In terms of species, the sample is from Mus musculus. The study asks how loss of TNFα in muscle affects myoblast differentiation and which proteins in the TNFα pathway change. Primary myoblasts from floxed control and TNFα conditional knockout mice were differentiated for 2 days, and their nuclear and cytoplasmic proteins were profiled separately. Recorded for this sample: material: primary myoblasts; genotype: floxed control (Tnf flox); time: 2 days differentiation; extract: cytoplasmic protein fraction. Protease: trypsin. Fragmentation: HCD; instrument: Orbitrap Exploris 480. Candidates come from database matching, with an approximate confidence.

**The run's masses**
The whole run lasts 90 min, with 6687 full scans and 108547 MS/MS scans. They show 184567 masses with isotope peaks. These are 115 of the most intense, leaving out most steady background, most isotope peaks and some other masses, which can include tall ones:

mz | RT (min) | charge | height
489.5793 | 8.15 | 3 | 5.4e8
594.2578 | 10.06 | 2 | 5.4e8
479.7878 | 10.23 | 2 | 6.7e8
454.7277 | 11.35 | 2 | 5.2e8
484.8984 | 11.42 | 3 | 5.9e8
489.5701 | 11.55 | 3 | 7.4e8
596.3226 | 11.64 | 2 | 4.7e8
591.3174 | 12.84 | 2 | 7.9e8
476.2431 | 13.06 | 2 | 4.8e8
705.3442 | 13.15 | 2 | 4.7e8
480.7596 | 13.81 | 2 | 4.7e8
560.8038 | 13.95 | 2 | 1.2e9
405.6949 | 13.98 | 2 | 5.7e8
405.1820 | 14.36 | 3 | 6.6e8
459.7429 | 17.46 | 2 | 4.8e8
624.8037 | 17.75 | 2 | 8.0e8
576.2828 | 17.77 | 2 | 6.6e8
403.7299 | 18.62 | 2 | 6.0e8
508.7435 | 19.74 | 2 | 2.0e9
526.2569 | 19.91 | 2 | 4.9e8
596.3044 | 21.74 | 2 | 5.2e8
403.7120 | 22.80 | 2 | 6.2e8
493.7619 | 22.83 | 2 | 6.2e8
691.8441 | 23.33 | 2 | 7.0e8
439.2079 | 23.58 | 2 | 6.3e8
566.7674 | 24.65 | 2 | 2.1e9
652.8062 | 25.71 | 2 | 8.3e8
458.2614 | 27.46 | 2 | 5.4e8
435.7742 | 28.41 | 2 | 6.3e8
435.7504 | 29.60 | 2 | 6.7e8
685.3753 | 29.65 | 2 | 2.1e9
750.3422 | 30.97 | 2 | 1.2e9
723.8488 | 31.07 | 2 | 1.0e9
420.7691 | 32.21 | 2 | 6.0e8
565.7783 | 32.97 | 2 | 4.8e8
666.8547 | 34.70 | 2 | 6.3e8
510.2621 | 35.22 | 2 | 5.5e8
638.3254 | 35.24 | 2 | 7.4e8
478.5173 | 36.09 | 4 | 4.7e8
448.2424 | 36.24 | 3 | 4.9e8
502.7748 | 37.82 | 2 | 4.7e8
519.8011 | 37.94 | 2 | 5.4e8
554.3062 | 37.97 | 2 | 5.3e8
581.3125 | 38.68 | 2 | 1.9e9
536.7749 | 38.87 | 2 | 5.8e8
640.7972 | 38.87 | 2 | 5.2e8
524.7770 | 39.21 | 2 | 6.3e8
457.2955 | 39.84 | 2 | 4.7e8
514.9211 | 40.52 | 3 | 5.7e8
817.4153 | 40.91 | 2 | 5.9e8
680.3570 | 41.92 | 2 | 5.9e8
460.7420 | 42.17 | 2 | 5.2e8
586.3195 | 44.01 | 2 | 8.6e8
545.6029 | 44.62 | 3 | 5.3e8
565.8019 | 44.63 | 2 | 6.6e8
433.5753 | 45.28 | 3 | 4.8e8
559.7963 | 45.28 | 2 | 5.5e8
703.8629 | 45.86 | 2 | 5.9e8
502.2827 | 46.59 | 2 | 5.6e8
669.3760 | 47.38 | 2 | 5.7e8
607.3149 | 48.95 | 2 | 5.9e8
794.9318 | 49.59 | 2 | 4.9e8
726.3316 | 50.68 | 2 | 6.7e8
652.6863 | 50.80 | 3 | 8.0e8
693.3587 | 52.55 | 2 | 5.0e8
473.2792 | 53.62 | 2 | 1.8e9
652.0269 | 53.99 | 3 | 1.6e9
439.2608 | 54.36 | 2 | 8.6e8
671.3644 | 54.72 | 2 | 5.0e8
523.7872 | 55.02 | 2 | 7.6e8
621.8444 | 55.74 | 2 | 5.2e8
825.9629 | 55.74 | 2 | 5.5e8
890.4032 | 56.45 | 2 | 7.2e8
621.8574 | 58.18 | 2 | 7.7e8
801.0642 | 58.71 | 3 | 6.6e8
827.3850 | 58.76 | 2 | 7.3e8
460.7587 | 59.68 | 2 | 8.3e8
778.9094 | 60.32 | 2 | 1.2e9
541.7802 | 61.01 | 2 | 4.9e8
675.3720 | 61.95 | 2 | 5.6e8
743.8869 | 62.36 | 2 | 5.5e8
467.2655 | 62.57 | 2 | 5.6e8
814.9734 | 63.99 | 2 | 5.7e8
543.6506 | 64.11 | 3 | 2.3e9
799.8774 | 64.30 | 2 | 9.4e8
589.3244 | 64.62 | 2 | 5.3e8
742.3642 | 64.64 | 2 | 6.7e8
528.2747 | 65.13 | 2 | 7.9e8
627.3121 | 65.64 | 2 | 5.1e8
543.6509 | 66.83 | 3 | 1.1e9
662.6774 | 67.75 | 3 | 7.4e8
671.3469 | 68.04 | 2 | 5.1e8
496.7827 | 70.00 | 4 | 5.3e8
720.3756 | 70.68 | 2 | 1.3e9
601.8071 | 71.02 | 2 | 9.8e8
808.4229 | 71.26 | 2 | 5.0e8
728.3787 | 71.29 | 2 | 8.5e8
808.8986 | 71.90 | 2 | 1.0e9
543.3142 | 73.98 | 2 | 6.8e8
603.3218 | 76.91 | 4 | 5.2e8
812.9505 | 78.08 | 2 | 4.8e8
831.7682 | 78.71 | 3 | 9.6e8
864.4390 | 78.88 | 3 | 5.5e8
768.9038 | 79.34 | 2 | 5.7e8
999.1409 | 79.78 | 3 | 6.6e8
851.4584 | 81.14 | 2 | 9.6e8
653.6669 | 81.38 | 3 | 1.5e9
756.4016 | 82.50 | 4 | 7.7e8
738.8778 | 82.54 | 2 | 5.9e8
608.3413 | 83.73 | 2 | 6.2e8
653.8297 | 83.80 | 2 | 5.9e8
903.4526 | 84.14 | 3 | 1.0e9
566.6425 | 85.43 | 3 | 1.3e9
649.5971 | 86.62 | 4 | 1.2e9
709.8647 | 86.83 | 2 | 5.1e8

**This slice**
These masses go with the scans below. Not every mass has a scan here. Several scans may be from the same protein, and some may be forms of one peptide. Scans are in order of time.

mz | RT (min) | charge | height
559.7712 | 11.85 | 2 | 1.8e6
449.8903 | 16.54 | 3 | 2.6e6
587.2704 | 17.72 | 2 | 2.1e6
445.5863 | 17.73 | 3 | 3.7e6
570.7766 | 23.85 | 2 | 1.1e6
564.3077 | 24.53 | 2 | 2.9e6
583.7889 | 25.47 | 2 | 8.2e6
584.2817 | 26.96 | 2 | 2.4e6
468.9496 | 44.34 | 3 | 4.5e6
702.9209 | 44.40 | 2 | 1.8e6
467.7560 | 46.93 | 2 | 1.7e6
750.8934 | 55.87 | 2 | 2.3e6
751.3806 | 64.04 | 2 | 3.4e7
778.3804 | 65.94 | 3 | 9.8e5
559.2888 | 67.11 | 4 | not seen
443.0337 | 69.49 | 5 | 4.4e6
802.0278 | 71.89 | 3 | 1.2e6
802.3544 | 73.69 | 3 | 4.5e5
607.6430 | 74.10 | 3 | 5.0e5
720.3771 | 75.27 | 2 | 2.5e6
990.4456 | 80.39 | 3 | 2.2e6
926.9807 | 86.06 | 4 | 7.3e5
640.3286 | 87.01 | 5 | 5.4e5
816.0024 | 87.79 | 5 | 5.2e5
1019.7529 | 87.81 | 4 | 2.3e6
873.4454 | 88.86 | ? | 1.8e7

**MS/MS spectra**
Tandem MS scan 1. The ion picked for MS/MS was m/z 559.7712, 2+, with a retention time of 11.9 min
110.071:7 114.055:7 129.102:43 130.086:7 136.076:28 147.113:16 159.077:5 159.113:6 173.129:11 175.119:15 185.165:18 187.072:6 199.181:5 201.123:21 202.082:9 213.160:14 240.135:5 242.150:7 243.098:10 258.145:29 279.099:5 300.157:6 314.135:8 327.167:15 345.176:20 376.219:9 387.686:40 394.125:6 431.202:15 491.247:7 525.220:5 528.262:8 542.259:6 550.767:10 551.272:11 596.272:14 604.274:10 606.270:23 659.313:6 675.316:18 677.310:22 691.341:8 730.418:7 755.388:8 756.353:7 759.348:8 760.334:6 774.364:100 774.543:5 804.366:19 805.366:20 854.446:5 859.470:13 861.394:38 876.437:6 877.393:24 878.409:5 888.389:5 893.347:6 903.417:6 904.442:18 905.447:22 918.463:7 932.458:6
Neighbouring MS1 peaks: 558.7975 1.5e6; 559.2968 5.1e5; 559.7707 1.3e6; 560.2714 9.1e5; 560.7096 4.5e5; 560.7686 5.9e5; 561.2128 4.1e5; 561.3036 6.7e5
Labelled peaks: 147.113 -> y1; 376.219 -> y4; 491.247 -> y5; 606.270 -> y6; 677.310 -> y7; 774.364 -> y8; 387.686 -> y8++; 861.394 -> y9; 431.202 -> y9++; 258.145 -> b3; 345.176 -> b4; 129.102 -> y1-H2O; 130.086 -> y1-NH3; 201.123 -> y2-NH3; 756.353 -> y8-H2O; 240.135 -> b3-H2O; 327.167 -> b4-H2O; 550.767 -> parent-H2O++; 159.077 -> internal TG; 187.072 -> internal AN[+0.9840]; 551.272 -> parent-H2O++ 13C
Sequence: SGLSPAN[+0.9840]DTGAK - very strong

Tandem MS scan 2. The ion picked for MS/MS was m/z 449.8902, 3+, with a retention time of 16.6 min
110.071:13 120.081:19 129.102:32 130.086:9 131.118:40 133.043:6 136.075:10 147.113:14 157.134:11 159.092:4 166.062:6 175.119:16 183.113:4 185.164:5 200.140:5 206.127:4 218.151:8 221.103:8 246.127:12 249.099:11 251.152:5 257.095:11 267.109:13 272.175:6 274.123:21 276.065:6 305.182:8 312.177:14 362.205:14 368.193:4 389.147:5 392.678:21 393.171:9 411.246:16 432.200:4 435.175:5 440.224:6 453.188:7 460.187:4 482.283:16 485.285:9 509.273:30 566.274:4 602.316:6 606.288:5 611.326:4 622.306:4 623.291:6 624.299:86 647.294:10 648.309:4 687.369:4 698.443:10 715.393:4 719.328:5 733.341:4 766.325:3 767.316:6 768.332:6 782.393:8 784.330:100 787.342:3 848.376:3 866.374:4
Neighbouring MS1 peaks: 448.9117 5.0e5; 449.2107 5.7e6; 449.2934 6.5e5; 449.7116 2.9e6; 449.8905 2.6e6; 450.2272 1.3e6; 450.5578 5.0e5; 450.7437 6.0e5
Labelled peaks: 175.119 -> y1; 312.177 -> y2; 411.246 -> y3; 206.127 -> y3++; 482.283 -> y4; 611.326 -> y5; 782.393 -> y7; 267.109 -> b2; 453.188 -> b3; 566.274 -> b4; 623.291 -> b5; 866.374 -> b7; 249.099 -> b2-H2O; 435.175 -> b3-H2O; 719.328 -> b6-H2O; 848.376 -> b7-H2O; 110.071 -> imm H; 159.092 -> imm W
Sequence: EHWLGNEAVHR - very strong
Likely co-fragmented peptide: LC[+57.0215]DFGSAK/2 at m/z 449.21, with 147.113 -> y1; 218.151 -> y2; 274.123 -> b2; 305.182 -> y3; 362.205 -> y4; 389.147 -> b3; 509.273 -> y5; 624.299 -> y6; 784.330 -> y7

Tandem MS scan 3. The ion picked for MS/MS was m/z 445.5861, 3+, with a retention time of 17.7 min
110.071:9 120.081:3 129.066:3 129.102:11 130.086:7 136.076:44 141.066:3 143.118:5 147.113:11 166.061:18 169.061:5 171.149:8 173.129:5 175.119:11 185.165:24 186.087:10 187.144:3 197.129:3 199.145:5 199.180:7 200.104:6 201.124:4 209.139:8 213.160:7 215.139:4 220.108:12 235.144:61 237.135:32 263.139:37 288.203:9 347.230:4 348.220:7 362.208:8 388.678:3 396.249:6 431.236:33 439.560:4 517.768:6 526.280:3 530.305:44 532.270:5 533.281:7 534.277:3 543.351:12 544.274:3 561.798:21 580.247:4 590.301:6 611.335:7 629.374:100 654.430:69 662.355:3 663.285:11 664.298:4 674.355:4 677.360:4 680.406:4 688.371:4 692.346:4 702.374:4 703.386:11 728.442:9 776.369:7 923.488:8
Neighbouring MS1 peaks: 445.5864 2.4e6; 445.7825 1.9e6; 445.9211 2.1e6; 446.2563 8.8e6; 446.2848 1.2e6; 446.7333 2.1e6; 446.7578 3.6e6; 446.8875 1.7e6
Labelled peaks: 147.113 -> y1; 347.230 -> y3; 543.351 -> y5; 680.406 -> y6; 923.488 -> y8; 526.280 -> y9++; 561.798 -> y10++; 611.335 -> y11++; 213.160 -> b2; 129.102 -> y1-H2O; 130.086 -> y1-NH3; 215.139 -> y4-NH3++; 517.768 -> y9-NH3++; 185.165 -> a2; 110.071 -> imm H
Sequence: IVAQDQHPVSLK - very strong
Likely co-fragmented peptide: YVVVGAQR/2 at m/z 446.26, with 175.119 -> y1; 263.139 -> b2; 362.208 -> b3; 431.236 -> y4; 530.305 -> y5; 629.374 -> y6; 728.442 -> y7

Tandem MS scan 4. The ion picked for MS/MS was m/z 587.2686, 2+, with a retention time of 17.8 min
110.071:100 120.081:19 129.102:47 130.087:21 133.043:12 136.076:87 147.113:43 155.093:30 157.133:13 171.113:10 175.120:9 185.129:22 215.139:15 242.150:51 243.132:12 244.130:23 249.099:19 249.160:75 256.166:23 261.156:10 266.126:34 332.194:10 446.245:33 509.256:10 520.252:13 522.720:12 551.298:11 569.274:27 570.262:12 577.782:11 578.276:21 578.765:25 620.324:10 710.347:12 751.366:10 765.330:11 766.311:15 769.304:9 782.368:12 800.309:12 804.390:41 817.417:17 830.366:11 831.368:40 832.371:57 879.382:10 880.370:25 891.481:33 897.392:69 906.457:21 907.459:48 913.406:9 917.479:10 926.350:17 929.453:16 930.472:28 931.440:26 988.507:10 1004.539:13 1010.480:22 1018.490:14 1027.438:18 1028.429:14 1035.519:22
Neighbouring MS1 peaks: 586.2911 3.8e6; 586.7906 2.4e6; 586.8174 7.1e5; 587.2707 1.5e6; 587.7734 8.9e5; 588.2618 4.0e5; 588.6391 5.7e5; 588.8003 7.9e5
Labelled peaks: nothing assigned
Sequence: none found

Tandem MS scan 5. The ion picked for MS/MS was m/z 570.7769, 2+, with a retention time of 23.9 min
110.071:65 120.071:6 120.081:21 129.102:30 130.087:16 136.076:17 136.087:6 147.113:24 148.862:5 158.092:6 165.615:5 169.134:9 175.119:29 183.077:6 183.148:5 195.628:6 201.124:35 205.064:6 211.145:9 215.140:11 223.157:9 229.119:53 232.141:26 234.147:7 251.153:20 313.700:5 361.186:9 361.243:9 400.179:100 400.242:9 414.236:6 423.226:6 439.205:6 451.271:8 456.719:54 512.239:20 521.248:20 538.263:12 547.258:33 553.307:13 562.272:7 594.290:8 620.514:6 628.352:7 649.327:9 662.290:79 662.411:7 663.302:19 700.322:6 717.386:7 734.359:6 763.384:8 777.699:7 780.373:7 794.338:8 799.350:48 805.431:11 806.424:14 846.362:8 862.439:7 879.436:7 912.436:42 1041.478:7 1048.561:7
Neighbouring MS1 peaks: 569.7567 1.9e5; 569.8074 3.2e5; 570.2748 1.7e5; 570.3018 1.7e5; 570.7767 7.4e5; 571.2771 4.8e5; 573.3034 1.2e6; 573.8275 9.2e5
Labelled peaks: 175.119 -> y1; 232.141 -> y2; 361.186 -> y3; 547.258 -> y4; 662.290 -> y5; 799.350 -> y6; 400.179 -> y6++; 912.436 -> y7; 456.719 -> y7++; 1041.478 -> y8; 521.248 -> y8++; 229.119 -> b2; 594.290 -> b5; 780.373 -> b6; 158.092 -> y1-NH3; 512.239 -> y8-H2O++; 201.124 -> a2; 223.157 -> internal LH-CO; 251.153 -> internal LH; 110.071 -> imm H
Sequence: VELHDWEGR - very strong

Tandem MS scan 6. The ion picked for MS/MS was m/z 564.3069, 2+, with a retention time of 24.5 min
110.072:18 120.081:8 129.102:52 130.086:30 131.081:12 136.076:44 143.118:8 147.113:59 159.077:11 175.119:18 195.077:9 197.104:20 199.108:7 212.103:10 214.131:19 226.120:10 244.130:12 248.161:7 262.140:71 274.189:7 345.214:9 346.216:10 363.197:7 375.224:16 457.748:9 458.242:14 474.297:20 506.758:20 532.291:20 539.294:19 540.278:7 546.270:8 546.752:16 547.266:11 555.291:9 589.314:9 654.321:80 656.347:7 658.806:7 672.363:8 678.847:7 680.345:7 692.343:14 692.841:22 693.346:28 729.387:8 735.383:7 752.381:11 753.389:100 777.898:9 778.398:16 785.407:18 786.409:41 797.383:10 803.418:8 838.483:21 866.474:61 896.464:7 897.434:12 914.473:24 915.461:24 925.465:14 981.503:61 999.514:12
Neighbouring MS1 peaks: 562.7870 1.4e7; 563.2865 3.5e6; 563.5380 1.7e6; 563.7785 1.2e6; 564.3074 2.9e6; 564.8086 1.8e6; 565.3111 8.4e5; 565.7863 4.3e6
Labelled peaks: 147.113 -> y1; 262.140 -> y2; 375.224 -> y3; 474.297 -> y4; 589.314 -> y5; 457.748 -> y8++; 214.131 -> b2; 539.294 -> b5; 654.321 -> b6; 753.389 -> b7; 866.474 -> b8; 981.503 -> b9; 129.102 -> y1-H2O; 130.086 -> y1-NH3; 244.130 -> y2-H2O; 197.104 -> b2-NH3; 735.383 -> b7-H2O; 838.483 -> a8
Sequence: GRPLDDVIDK - very strong

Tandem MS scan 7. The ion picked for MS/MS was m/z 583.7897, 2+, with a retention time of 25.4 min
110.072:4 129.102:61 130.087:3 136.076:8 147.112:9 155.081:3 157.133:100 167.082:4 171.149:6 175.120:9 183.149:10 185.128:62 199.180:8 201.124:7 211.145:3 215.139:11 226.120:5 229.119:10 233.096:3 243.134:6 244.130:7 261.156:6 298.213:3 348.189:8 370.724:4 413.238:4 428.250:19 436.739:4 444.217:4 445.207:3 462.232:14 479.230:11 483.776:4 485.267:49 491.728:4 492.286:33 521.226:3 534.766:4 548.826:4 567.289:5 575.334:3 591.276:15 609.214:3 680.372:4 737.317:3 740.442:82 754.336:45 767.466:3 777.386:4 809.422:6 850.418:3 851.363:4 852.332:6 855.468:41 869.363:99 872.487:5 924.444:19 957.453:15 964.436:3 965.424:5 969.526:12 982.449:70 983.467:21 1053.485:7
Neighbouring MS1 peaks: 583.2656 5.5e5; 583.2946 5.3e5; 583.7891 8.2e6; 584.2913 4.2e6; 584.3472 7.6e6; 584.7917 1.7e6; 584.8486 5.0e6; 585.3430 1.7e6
Labelled peaks: 147.112 -> y1; 261.156 -> y2; 348.189 -> y3; 462.232 -> y4; 591.276 -> y5; 754.336 -> y6; 869.363 -> y7; 982.449 -> y8; 491.728 -> y8++; 185.128 -> b2; 298.213 -> b3; 413.238 -> b4; 129.102 -> y1-H2O; 130.087 -> y1-NH3; 244.130 -> y2-NH3; 444.217 -> y4-H2O; 445.207 -> y4-NH3; 737.317 -> y6-NH3; 852.332 -> y7-NH3; 964.436 -> y8-H2O; 965.424 -> y8-NH3; 157.133 -> a2; 201.124 -> internal ID-CO; 229.119 -> internal ID; 521.226 -> internal IDYE; 136.076 -> imm Y
Sequence: ALIDYENSNK - very strong

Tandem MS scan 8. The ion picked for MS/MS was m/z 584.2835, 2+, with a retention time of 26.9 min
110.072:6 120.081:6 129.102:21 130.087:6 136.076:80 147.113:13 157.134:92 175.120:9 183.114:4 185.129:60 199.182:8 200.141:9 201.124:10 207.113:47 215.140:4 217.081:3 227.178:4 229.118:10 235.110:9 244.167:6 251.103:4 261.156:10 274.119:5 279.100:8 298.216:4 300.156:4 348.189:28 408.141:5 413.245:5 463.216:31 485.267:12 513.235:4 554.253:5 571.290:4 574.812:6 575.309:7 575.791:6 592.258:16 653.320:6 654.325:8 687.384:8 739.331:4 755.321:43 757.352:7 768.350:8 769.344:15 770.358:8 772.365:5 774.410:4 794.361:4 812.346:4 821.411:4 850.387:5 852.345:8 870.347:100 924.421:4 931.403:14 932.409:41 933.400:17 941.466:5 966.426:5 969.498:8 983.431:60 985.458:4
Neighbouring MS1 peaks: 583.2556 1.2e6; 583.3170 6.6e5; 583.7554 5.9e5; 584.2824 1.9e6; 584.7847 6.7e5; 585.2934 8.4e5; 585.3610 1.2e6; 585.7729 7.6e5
Compared with scan 7, this peptide measures about 0.99 Da heavier. The peaks in common include that scan's b2, b3, b4, y1, y2 and y3. Shifted by that mass: that scan's y4 to 463.216, y5 to 592.258, y6 to 755.321, y7 to 870.347, y8 to 983.431.
Labelled peaks: 147.113 -> y1; 261.156 -> y2; 348.189 -> y3; 463.216 -> y4; 592.258 -> y5; 755.321 -> y6; 870.347 -> y7; 983.431 -> y8; 185.129 -> b2; 298.216 -> b3; 413.245 -> b4; 129.102 -> y1-H2O; 130.087 -> y1-NH3; 852.345 -> y7-H2O; 157.134 -> a2; 199.182 -> internal LI-CO; 201.124 -> internal ID-CO; 227.178 -> internal LI; 229.118 -> internal ID; 251.103 -> internal DY-CO; 279.100 -> internal DY; 408.141 -> internal DYE; 136.076 -> imm Y
Sequence: ALIDYEN[+0.9840]SNK - very strong

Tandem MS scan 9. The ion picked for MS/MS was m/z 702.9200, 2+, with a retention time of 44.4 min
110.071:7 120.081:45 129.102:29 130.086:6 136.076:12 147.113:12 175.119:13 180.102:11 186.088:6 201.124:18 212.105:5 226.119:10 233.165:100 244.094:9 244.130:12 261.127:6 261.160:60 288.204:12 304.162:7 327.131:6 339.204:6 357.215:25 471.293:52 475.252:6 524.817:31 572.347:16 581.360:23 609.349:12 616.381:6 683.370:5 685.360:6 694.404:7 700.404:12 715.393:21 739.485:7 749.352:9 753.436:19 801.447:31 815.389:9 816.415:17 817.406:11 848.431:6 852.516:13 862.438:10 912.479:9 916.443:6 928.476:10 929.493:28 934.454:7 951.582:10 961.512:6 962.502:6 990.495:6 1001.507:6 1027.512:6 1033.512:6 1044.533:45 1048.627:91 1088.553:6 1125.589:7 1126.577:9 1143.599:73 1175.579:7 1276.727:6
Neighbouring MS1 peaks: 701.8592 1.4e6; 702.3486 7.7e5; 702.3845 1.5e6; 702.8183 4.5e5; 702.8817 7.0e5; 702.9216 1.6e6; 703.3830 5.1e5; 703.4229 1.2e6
Labelled peaks: 175.119 -> y1; 616.381 -> y5; 753.436 -> y6; 852.516 -> y7; 951.582 -> y8; 1048.627 -> y9; 524.817 -> y9++; 581.360 -> y10++; 1276.727 -> y11; 244.130 -> b2; 357.215 -> b3; 572.347 -> b10++; 471.293 -> y4-NH3; 226.119 -> b2-H2O; 339.204 -> b3-H2O; 694.404 -> parent-NH3++; 110.071 -> imm H
Sequence: KDIPVVHQLLSR - very strong
Likely co-fragmented peptide: FIVDQTQTPNLK/2 at m/z 702.38, with 147.113 -> y1; 261.160 -> b2; 475.252 -> b4; 700.404 -> y6; 801.447 -> y7; 1044.533 -> y9; 1143.599 -> y10

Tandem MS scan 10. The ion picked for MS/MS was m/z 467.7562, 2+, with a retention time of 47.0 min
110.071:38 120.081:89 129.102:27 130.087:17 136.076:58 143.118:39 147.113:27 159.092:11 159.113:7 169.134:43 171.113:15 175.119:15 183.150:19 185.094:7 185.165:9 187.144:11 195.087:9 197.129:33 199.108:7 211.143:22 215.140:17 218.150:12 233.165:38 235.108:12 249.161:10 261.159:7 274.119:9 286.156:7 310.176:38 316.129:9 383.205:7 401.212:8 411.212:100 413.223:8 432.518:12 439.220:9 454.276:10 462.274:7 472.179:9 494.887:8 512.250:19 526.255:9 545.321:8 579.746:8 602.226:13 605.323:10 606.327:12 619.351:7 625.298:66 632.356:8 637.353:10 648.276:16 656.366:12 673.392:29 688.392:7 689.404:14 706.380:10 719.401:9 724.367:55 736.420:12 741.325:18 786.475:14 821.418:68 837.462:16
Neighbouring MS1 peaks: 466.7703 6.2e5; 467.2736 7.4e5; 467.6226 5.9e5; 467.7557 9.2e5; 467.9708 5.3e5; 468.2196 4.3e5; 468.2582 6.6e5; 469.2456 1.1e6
Labelled peaks: 147.113 -> y1; 310.176 -> y2; 439.220 -> y3; 625.298 -> y4; 724.367 -> y5; 821.418 -> y6; 411.212 -> y6++; 211.143 -> b2; 129.102 -> y1-H2O; 130.087 -> y1-NH3; 183.150 -> a2; 383.205 -> internal PVW; 512.250 -> internal PVWE; 136.076 -> imm Y; 159.092 -> imm W
Sequence: LPVWEYK - very strong

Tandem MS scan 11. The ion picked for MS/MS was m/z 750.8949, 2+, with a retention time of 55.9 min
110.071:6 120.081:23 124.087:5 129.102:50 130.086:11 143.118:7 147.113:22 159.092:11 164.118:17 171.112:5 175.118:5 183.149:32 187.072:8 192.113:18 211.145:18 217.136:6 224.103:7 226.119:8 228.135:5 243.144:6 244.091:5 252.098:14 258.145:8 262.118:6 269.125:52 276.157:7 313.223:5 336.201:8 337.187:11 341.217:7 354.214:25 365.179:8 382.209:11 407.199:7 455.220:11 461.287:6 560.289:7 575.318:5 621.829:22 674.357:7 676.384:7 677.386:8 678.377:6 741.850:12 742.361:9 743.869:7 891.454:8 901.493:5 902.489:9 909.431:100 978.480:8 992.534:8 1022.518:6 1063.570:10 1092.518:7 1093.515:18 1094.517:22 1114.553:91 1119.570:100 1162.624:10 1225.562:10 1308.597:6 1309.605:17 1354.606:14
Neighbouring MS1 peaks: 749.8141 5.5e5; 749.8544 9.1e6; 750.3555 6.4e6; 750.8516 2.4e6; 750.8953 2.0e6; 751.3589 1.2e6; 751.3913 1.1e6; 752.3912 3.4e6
Labelled peaks: 147.113 -> y1; 909.431 -> y9; 455.220 -> y9++; 1022.518 -> y10; 1119.570 -> y11; 560.289 -> y11++; 269.125 -> b3; 382.209 -> b4; 129.102 -> y1-H2O; 130.086 -> y1-NH3; 252.098 -> b3-NH3; 365.179 -> b4-NH3; 575.318 -> b6-NH3; 354.214 -> a4; 120.081 -> imm F
Sequence: NGPLPIPSEGSGFTK - strong

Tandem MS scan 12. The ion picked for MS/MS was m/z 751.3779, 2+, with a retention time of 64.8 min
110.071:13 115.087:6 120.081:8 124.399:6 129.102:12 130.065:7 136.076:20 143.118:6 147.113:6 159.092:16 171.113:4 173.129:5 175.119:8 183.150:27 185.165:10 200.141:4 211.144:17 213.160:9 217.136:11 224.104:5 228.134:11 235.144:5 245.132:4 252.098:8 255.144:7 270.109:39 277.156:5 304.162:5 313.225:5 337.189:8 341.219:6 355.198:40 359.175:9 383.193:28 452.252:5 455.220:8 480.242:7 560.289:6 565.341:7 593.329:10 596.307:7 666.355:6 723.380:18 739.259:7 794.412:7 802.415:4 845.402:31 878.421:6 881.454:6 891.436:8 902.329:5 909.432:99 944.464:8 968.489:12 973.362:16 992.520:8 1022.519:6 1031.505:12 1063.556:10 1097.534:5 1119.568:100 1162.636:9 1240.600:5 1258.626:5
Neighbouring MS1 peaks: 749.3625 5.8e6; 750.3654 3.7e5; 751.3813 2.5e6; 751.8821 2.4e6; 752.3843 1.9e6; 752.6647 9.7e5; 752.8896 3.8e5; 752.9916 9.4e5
Against scan 11, the neutral mass is about 0.97 Da heavier. The peaks in common include that scan's y1, y9, y9++, y10, y11 and y11++.
Labelled peaks: 147.113 -> y1; 452.252 -> y4; 596.307 -> y6; 909.432 -> y9; 455.220 -> y9++; 1022.519 -> y10; 1119.568 -> y11; 560.289 -> y11++; 270.109 -> b3; 383.193 -> b4; 480.242 -> b5; 593.329 -> b6; 129.102 -> y1-H2O; 252.098 -> b3-H2O; 355.198 -> a4; 183.150 -> internal PL-CO; 211.144 -> internal PL; 120.081 -> imm F
Sequence: N[+0.9840]GPLPIPSEGSGFTK - strong

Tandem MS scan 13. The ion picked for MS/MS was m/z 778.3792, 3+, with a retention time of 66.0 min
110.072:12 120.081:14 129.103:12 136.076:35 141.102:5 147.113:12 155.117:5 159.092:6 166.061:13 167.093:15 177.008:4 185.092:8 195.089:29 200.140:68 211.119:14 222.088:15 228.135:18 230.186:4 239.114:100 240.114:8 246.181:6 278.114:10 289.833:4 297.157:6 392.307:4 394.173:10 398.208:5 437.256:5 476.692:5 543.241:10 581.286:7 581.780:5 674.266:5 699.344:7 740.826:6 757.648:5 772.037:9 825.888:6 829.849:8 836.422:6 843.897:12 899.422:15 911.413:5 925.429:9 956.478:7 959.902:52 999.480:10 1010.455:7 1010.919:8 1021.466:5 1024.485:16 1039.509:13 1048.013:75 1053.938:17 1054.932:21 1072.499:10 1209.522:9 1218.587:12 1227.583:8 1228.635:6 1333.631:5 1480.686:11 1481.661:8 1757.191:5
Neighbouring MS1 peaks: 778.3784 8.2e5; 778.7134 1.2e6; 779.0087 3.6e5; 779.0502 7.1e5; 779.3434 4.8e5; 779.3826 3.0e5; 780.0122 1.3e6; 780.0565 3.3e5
Labelled peaks: 147.113 -> y1; 246.181 -> y2; 1024.485 -> y10; 581.286 -> y11++; 1218.587 -> y12; 1480.686 -> y14; 740.826 -> y14++; 825.888 -> y16++; 899.422 -> y17++; 999.480 -> y19++; 1048.013 -> y20++; 239.114 -> b2; 129.103 -> y1-H2O; 1039.509 -> y20-NH3++; 211.119 -> a2; 167.093 -> internal GH-CO; 185.092 -> internal PS; 195.089 -> internal GH; 110.072 -> imm H; 120.081 -> imm F; 136.076 -> imm Y
Sequence: THPSIFGIFDGHGGETAAEYVK - strong

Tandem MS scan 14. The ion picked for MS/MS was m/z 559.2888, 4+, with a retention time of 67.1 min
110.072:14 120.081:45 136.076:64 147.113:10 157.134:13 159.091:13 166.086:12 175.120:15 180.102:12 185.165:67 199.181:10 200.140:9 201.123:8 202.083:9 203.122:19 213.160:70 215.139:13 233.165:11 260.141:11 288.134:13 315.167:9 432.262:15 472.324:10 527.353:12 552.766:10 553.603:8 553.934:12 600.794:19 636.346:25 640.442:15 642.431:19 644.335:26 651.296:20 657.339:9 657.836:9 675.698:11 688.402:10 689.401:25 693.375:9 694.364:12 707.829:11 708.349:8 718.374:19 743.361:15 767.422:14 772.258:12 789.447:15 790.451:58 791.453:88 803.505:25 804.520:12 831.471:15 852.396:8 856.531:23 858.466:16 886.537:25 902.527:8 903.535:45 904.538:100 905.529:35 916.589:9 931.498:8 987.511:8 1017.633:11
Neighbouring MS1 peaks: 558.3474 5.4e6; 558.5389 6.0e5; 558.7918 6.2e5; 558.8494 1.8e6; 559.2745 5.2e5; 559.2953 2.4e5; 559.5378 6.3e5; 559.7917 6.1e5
Labelled peaks: 175.120 -> y1; 432.262 -> y4; 636.346 -> y6; 651.296 -> b12++; 707.829 -> b13++; 743.361 -> b14++; 202.083 -> a2; 110.072 -> imm H; 120.081 -> imm F
Sequence: DNHSPEVQHGSLLALGFTVGR - strong
Likely co-fragmented peptide: VLITTDLLAR/2 at m/z 557.85, with 213.160 -> b2; 472.324 -> y4; 688.402 -> y6; 789.447 -> y7; 902.527 -> y8

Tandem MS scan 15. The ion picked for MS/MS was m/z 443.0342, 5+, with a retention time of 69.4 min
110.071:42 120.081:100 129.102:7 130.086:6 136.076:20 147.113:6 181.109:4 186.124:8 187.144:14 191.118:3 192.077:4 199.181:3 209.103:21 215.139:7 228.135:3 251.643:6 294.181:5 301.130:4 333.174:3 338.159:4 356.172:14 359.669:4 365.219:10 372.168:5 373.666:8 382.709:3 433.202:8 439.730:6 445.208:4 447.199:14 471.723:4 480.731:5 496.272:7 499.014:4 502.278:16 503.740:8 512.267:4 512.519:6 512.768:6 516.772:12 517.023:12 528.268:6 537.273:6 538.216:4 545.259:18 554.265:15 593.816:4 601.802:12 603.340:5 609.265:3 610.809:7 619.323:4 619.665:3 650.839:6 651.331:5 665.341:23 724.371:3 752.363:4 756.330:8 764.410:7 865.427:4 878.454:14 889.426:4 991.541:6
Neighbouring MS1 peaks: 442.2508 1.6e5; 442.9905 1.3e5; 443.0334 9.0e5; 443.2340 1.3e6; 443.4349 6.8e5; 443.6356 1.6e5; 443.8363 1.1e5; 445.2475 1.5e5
Labelled peaks: 147.113 -> y1; 294.181 -> y2; 365.219 -> y3; 502.278 -> y4; 251.643 -> y4++; 665.341 -> y5; 333.174 -> y5++; 764.410 -> y6; 382.709 -> y6++; 878.454 -> y7; 439.730 -> y7++; 991.541 -> y8; 496.272 -> y8++; 603.340 -> y10++; 619.323 -> y16+++; 356.172 -> b3; 756.330 -> b7; 447.199 -> b8++; 503.740 -> b9++; 554.265 -> b10++; 610.809 -> b11++; 724.371 -> b13++; 129.102 -> y1-H2O; 130.086 -> y1-NH3; 338.159 -> b3-H2O; 545.259 -> b10-H2O++; 601.802 -> b11-H2O++; 191.118 -> a2; 181.109 -> internal AH-CO; 187.144 -> internal LT-CO; 209.103 -> internal AH; 215.139 -> internal LT; 228.135 -> internal LN; 301.130 -> internal YH; 372.168 -> internal YHA; 110.071 -> imm H; 120.081 -> imm F; 136.076 -> imm Y
Sequence: FAHIDGDHLTLLNVYHAFK - very strong

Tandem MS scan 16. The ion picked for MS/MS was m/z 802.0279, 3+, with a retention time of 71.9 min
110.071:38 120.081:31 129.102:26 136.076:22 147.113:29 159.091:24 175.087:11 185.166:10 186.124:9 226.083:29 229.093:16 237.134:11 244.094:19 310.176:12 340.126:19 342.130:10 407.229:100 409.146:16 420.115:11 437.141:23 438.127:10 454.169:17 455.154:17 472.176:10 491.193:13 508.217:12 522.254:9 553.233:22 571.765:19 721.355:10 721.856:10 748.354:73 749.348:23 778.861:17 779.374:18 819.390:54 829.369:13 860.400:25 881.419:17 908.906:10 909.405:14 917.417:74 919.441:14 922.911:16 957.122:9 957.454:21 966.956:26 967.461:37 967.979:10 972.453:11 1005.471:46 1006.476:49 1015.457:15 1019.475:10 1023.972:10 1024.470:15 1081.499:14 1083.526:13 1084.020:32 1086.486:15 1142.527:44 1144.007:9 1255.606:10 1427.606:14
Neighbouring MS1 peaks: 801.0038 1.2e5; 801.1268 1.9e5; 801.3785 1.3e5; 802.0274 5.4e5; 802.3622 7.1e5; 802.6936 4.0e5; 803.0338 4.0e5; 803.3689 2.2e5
Labelled peaks: 147.113 -> y1; 310.176 -> y2; 407.229 -> y3; 522.254 -> y4; 748.354 -> y6; 819.390 -> y7; 1005.471 -> y8; 1142.527 -> y9; 571.765 -> y9++; 1255.606 -> y10; 721.355 -> y11++; 778.861 -> y12++; 860.400 -> y13++; 917.417 -> y14++; 966.956 -> y15++; 1023.972 -> y16++; 244.094 -> b2; 472.176 -> b4; 129.102 -> y1-H2O; 908.906 -> y14-NH3++; 1015.457 -> y16-NH3++; 226.083 -> b2-H2O; 340.126 -> b3-H2O; 454.169 -> b4-H2O; 455.154 -> b4-NH3; 553.233 -> b5-H2O; 229.093 -> internal NN; 342.130 -> internal PED; 110.071 -> imm H; 136.076 -> imm Y; 159.091 -> imm W; 721.856 -> y11++ 13C; 909.405 -> y14-NH3++ 13C; 967.461 -> y15++ 13C; 1006.476 -> y8 13C; 1024.470 -> y16++ 13C
Sequence: ENNNVNYDWIHWAPEDPYK - very strong

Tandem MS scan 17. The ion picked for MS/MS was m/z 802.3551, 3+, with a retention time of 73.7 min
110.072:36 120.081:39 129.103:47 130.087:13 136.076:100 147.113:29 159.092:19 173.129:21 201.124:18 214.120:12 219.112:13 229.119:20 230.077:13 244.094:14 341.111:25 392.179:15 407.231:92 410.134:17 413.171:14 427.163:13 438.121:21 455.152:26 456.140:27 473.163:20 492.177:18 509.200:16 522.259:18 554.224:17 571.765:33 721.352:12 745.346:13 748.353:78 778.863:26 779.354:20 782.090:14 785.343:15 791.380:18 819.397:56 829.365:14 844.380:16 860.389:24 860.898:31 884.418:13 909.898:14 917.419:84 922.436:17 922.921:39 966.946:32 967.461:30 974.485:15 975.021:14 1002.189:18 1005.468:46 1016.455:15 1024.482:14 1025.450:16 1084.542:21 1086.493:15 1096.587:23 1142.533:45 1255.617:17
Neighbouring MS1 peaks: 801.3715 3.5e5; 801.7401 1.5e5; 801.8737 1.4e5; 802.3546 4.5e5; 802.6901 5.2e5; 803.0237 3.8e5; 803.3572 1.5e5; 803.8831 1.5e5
Labelled peaks: 147.113 -> y1; 407.231 -> y3; 522.259 -> y4; 748.353 -> y6; 819.397 -> y7; 1005.468 -> y8; 1142.533 -> y9; 571.765 -> y9++; 1255.617 -> y10; 721.352 -> y11++; 778.863 -> y12++; 860.389 -> y13++; 917.419 -> y14++; 966.946 -> y15++; 1024.482 -> y16++; 244.094 -> b2; 473.163 -> b4; 829.365 -> b13++; 129.103 -> y1-H2O; 130.087 -> y1-NH3; 341.111 -> b3-NH3; 455.152 -> b4-H2O; 456.140 -> b4-NH3; 554.224 -> b5-H2O; 214.120 -> internal VN; 230.077 -> internal NN[+0.9840]; 413.171 -> internal APED; 110.072 -> imm H; 136.076 -> imm Y; 159.092 -> imm W; 860.898 -> y13++ 13C
Sequence: ENNN[+0.9840]VNYDWIHWAPEDPYK - weak or ENN[+0.9840]NVNYDWIHWAPEDPYK - weak or EN[+0.9840]NNVNYDWIHWAPEDPYK - very weak
Same sequence; the site is what is uncertain.

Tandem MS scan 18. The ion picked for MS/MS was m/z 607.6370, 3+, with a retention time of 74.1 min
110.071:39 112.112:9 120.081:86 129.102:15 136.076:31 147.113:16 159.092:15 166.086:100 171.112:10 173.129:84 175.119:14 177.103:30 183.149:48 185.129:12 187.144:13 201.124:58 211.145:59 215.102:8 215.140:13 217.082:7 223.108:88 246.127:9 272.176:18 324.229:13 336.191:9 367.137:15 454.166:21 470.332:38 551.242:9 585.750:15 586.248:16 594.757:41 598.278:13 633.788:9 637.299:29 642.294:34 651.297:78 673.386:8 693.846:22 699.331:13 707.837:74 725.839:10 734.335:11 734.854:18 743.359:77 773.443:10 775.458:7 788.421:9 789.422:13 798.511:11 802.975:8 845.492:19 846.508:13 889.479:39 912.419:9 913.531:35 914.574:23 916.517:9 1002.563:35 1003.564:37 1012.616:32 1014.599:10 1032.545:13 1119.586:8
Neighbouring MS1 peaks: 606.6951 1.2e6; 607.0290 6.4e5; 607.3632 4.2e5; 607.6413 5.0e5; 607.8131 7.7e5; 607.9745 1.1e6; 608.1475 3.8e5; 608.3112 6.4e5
Compared with scan 14, the neutral mass is about 413.24 Da lighter. The peaks in common include scan 14's b12++, b13++ and b14++. Moved by the same mass: that scan's y6 to 223.108 (y2 here).
Labelled peaks: 166.086 -> y1; 223.108 -> y2; 336.191 -> y3; 367.137 -> b3; 454.166 -> b4; 551.242 -> b10++; 594.757 -> b11++; 651.297 -> b12++; 707.837 -> b13++; 743.359 -> b14++; 585.750 -> b11-H2O++; 586.248 -> b11-NH3++; 642.294 -> b12-H2O++; 699.331 -> b13-NH3++; 734.854 -> b14-NH3++; 171.112 -> internal LG; 173.129 -> internal SL-CO; 185.129 -> internal LA; 201.124 -> internal SL; 110.071 -> imm H; 120.081 -> imm F
Sequence: DNHSPEVQHGSLLALGF - very strong

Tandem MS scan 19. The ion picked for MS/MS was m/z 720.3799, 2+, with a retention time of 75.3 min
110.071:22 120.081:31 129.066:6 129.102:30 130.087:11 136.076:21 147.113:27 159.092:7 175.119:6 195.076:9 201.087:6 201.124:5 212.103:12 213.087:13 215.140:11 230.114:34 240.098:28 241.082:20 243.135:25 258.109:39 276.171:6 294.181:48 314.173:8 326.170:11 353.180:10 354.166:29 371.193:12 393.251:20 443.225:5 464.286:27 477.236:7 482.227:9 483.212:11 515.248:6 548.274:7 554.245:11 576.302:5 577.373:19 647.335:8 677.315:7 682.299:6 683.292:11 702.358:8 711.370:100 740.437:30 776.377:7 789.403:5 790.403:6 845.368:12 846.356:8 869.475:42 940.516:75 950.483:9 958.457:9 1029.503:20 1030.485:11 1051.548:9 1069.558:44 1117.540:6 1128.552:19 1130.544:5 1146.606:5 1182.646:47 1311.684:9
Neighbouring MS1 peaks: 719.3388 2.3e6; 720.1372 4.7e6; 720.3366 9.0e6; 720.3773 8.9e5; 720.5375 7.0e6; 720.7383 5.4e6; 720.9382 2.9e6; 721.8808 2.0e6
Labelled peaks: 147.113 -> y1; 294.181 -> y2; 393.251 -> y3; 464.286 -> y4; 577.373 -> y5; 740.437 -> y6; 869.475 -> y7; 940.516 -> y8; 1069.558 -> y9; 1182.646 -> y10; 1311.684 -> y11; 258.109 -> b2; 371.193 -> b3; 129.102 -> y1-H2O; 130.087 -> y1-NH3; 276.171 -> y2-H2O; 1051.548 -> y9-H2O; 647.335 -> y11-H2O++; 240.098 -> b2-H2O; 241.082 -> b2-NH3; 353.180 -> b3-H2O; 354.166 -> b3-NH3; 482.227 -> b4-H2O; 483.212 -> b4-NH3; 554.245 -> b5-NH3; 682.299 -> b6-H2O; 683.292 -> b6-NH3; 845.368 -> b7-H2O; 846.356 -> b7-NH3; 958.457 -> b8-H2O; 1030.485 -> b9-NH3; 1128.552 -> b10-H2O; 230.114 -> a2; 711.370 -> parent-H2O++; 201.087 -> internal EA; 215.140 -> internal EL-CO; 243.135 -> internal EL; 314.173 -> internal LEA; 477.236 -> internal AEYL; 120.081 -> imm F; 136.076 -> imm Y
Sequence: QELEAEYLAVFK - strong

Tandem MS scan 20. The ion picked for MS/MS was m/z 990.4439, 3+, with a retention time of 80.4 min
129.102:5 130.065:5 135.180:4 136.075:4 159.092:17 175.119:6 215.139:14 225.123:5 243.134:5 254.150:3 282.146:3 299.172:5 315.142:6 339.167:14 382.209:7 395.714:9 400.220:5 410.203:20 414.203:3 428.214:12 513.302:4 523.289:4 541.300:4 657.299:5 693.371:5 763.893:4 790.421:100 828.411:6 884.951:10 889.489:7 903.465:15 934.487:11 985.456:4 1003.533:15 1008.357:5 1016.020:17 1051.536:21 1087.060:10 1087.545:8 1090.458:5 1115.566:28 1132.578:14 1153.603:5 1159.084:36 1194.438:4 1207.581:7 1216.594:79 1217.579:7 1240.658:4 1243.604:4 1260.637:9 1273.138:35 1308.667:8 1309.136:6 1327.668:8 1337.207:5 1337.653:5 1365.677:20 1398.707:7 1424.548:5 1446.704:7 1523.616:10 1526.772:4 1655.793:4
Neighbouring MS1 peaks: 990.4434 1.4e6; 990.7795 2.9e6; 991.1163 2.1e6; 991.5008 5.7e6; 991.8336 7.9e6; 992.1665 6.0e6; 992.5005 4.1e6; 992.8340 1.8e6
Labelled peaks: 175.119 -> y1; 693.371 -> y7; 790.421 -> y8; 395.714 -> y8++; 889.489 -> y9; 1003.533 -> y10; 1132.578 -> y11; 1260.637 -> y12; 1446.704 -> y13; 1424.548 -> b11; 1523.616 -> b12; 1090.458 -> b17++; 1243.604 -> y12-NH3; 254.150 -> internal VPG; 159.092 -> imm W
Sequence: SEKEEC[+57.0215]NMWTEVWQENVPGSFGGIR - strong

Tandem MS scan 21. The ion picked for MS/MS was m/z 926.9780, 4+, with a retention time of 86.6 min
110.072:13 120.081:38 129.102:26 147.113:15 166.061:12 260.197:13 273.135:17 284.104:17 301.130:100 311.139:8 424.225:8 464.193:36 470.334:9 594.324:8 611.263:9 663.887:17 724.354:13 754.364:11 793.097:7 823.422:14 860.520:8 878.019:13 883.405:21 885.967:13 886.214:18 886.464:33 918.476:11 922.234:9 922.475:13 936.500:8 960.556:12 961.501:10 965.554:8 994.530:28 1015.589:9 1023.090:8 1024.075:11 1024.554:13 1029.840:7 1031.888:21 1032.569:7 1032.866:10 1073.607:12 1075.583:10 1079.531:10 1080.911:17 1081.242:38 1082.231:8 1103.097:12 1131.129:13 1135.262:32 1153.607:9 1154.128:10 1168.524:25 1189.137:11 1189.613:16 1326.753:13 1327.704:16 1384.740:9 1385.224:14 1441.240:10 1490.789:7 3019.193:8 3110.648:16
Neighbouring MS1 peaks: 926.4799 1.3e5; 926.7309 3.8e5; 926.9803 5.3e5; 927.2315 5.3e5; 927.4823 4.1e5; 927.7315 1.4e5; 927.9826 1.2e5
Labelled peaks: 147.113 -> y1; 260.197 -> y2; 470.334 -> y4; 1326.753 -> y11; 663.887 -> y11++; 965.554 -> y16++; 1023.090 -> y17++; 1103.097 -> y18++; 1153.607 -> y19++; 1189.137 -> y20++; 793.097 -> y20+++; 1441.240 -> y24++; 1490.789 -> y25++; 1031.888 -> y26+++; 1080.911 -> y27+++; 1135.262 -> y28+++; 885.967 -> y29++++; 301.130 -> b2; 464.193 -> b3; 611.263 -> b4; 724.354 -> b5; 823.422 -> b6; 936.500 -> b7; 1029.840 -> b25+++; 129.102 -> y1-H2O; 918.476 -> b7-H2O; 273.135 -> a2; 922.234 -> parent-H2O++++; 922.475 -> parent-NH3++++; 311.139 -> internal YF; 424.225 -> internal YFL; 110.072 -> imm H; 120.081 -> imm F; 886.214 -> y29++++ 13C; 886.464 -> y29++++ 13C2; 1081.242 -> y27+++ 13C
Sequence: YHYFLVLDFEATC[+57.0215]DKPQIHPQEIIEFPILK via the M+1 peak - very strong

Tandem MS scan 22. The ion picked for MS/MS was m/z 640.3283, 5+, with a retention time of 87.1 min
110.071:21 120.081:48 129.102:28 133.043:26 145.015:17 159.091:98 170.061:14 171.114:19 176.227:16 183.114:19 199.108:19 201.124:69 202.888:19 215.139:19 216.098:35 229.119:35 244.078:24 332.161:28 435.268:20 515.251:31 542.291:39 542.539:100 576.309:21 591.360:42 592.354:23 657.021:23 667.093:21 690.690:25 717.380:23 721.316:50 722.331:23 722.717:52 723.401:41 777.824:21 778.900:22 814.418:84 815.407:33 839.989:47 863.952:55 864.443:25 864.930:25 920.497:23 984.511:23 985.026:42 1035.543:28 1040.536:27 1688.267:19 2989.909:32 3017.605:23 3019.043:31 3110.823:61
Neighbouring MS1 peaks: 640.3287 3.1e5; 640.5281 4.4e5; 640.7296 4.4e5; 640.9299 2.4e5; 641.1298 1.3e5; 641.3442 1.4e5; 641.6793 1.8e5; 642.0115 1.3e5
Labelled peaks: 778.900 -> y14++; 814.418 -> y15++; 863.952 -> y16++; 576.309 -> y16+++; 920.497 -> y17++; 984.511 -> y19++; 722.717 -> y21+++; 229.119 -> b2; 515.251 -> b5; 201.124 -> a2; 332.161 -> internal PFS; 110.071 -> imm H; 120.081 -> imm F; 133.043 -> imm C(cam); 159.091 -> imm W
Sequence: DLSQAPFSWPTGALVAQAC[+57.0215]HAATAALHLHR - strong

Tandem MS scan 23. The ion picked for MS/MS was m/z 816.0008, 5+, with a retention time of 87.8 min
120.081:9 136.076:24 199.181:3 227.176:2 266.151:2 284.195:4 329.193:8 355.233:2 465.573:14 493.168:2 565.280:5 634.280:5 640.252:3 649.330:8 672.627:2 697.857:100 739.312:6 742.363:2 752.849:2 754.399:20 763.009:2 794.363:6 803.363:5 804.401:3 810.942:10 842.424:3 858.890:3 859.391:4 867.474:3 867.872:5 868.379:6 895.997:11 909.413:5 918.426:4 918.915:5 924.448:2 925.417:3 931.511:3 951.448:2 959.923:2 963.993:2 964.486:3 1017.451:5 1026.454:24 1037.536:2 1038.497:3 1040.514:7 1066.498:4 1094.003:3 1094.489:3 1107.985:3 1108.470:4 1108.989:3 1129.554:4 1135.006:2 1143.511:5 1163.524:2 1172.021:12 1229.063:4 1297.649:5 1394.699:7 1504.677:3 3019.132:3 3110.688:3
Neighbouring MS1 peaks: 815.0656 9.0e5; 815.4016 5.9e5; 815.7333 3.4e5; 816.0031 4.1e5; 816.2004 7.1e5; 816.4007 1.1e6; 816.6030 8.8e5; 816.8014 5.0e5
Labelled peaks: 329.193 -> y3; 803.363 -> y7; 1129.554 -> y10; 565.280 -> y10++; 1297.649 -> y12; 649.330 -> y12++; 1394.699 -> y13; 697.857 -> y13++; 465.573 -> y13+++; 754.399 -> y14++; 810.942 -> y15++; 867.474 -> y16++; 895.997 -> y17++; 931.511 -> y18++; 493.168 -> b4; 739.312 -> b6; 1504.677 -> b12; 752.849 -> b12++; 918.426 -> b15++; 1026.454 -> b17++; 1107.985 -> b18++; 1143.511 -> b19++; 1172.021 -> b20++; 794.363 -> b13-H2O++; 858.890 -> b14-H2O++; 859.391 -> b14-NH3++; 909.413 -> b15-H2O++; 959.923 -> b16-H2O++; 1017.451 -> b17-H2O++; 1135.006 -> b19-NH3++; 199.181 -> internal LI-CO; 227.176 -> internal LI; 266.151 -> internal PPA; 284.195 -> internal GLI; 355.233 -> internal AGLI; 120.081 -> imm F; 136.076 -> imm Y
Sequence: [-17.0265]-QHEDFVWLHDTLTETTDYAGLIIPPAPTKPDFDGPR - strong

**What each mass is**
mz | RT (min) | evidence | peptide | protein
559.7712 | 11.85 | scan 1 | SGLSPAN[+0.9840]DTGAK | Nmt1
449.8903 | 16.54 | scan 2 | EHWLGNEAVHR | Angpt4
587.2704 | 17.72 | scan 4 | unknown | -
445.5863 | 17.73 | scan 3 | IVAQDQHPVSLK | Angpt4
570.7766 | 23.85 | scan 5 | VELHDWEGR | Angpt4
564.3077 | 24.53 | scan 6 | GRPLDDVIDK | Ecpas
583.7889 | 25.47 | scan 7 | ALIDYENSNK | Snx5
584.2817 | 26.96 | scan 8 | ALIDYEN[+0.9840]SNK | Snx5
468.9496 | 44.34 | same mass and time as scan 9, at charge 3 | KDIPVVHQLLSR | Nmt1
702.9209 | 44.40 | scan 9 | KDIPVVHQLLSR | Nmt1
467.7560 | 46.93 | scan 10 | LPVWEYK | Dhx15
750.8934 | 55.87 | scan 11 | NGPLPIPSEGSGFTK | Ecpas
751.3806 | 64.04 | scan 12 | N[+0.9840]GPLPIPSEGSGFTK | Ecpas
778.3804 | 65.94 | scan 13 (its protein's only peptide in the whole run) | THPSIFGIFDGHGGETAAEYVK | Ppm1l (rests on one peptide)
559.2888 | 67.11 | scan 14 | DNHSPEVQHGSLLALGFTVGR | Ecpas
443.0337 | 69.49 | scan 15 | FAHIDGDHLTLLNVYHAFK | Dhx15
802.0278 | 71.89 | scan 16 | ENNNVNYDWIHWAPEDPYK | Gbe1
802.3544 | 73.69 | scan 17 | ENNN[+0.9840]VNYDWIHWAPEDPYK (site uncertain) | Gbe1
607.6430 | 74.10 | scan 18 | DNHSPEVQHGSLLALGF | Ecpas
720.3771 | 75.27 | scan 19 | QELEAEYLAVFK | Snx5
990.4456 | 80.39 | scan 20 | SEKEEC[+57.0215]NMWTEVWQENVPGSFGGIR | Ecpas
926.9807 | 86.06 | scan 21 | YHYFLVLDFEATC[+57.0215]DKPQIHPQEIIEFPILK via the M+1 peak | Eri3
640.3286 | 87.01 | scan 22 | DLSQAPFSWPTGALVAQAC[+57.0215]HAATAALHLHR | Ptrhd1
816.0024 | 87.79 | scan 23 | [-17.0265]-QHEDFVWLHDTLTETTDYAGLIIPPAPTKPDFDGPR | Snx5
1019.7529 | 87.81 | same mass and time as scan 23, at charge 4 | [-17.0265]-QHEDFVWLHDTLTETTDYAGLIIPPAPTKPDFDGPR | Snx5
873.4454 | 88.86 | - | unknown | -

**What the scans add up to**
- Scans 1 and 9: 2 peptides of Glycylpeptide N-tetradecanoyltransferase 1 (Nmt1, O70310). These scans cover residues 44-55 and 344-355 of its 496 residues.
- Scans 2, 3 and 5: 3 peptides of Angiopoietin-4 (Angpt4, Q9WVH6). These scans cover residues 277-288, 365-375 and 386-394 of its 509 residues.
- Scans 6, 11, 12, 14, 18 and 20: 5 peptides of Proteasome adapter and scaffold protein ECM29 (Ecpas, Q6PDI5). These scans cover residues 737-757, 818-832, 1187-1196 and 1493-1517 of its 1840 residues.
- Scans 7, 8, 19 and 23: 3 peptides of Sorting nexin-5 (Snx5, Q9D8U8). These scans cover residues 68-103, 126-137 and 315-324 of its 404 residues.
- Scans 10 and 15: 2 peptides of ATP-dependent RNA helicase DHX15 (Dhx15, O35286). These scans cover residues 137-143 and 617-635 of its 795 residues.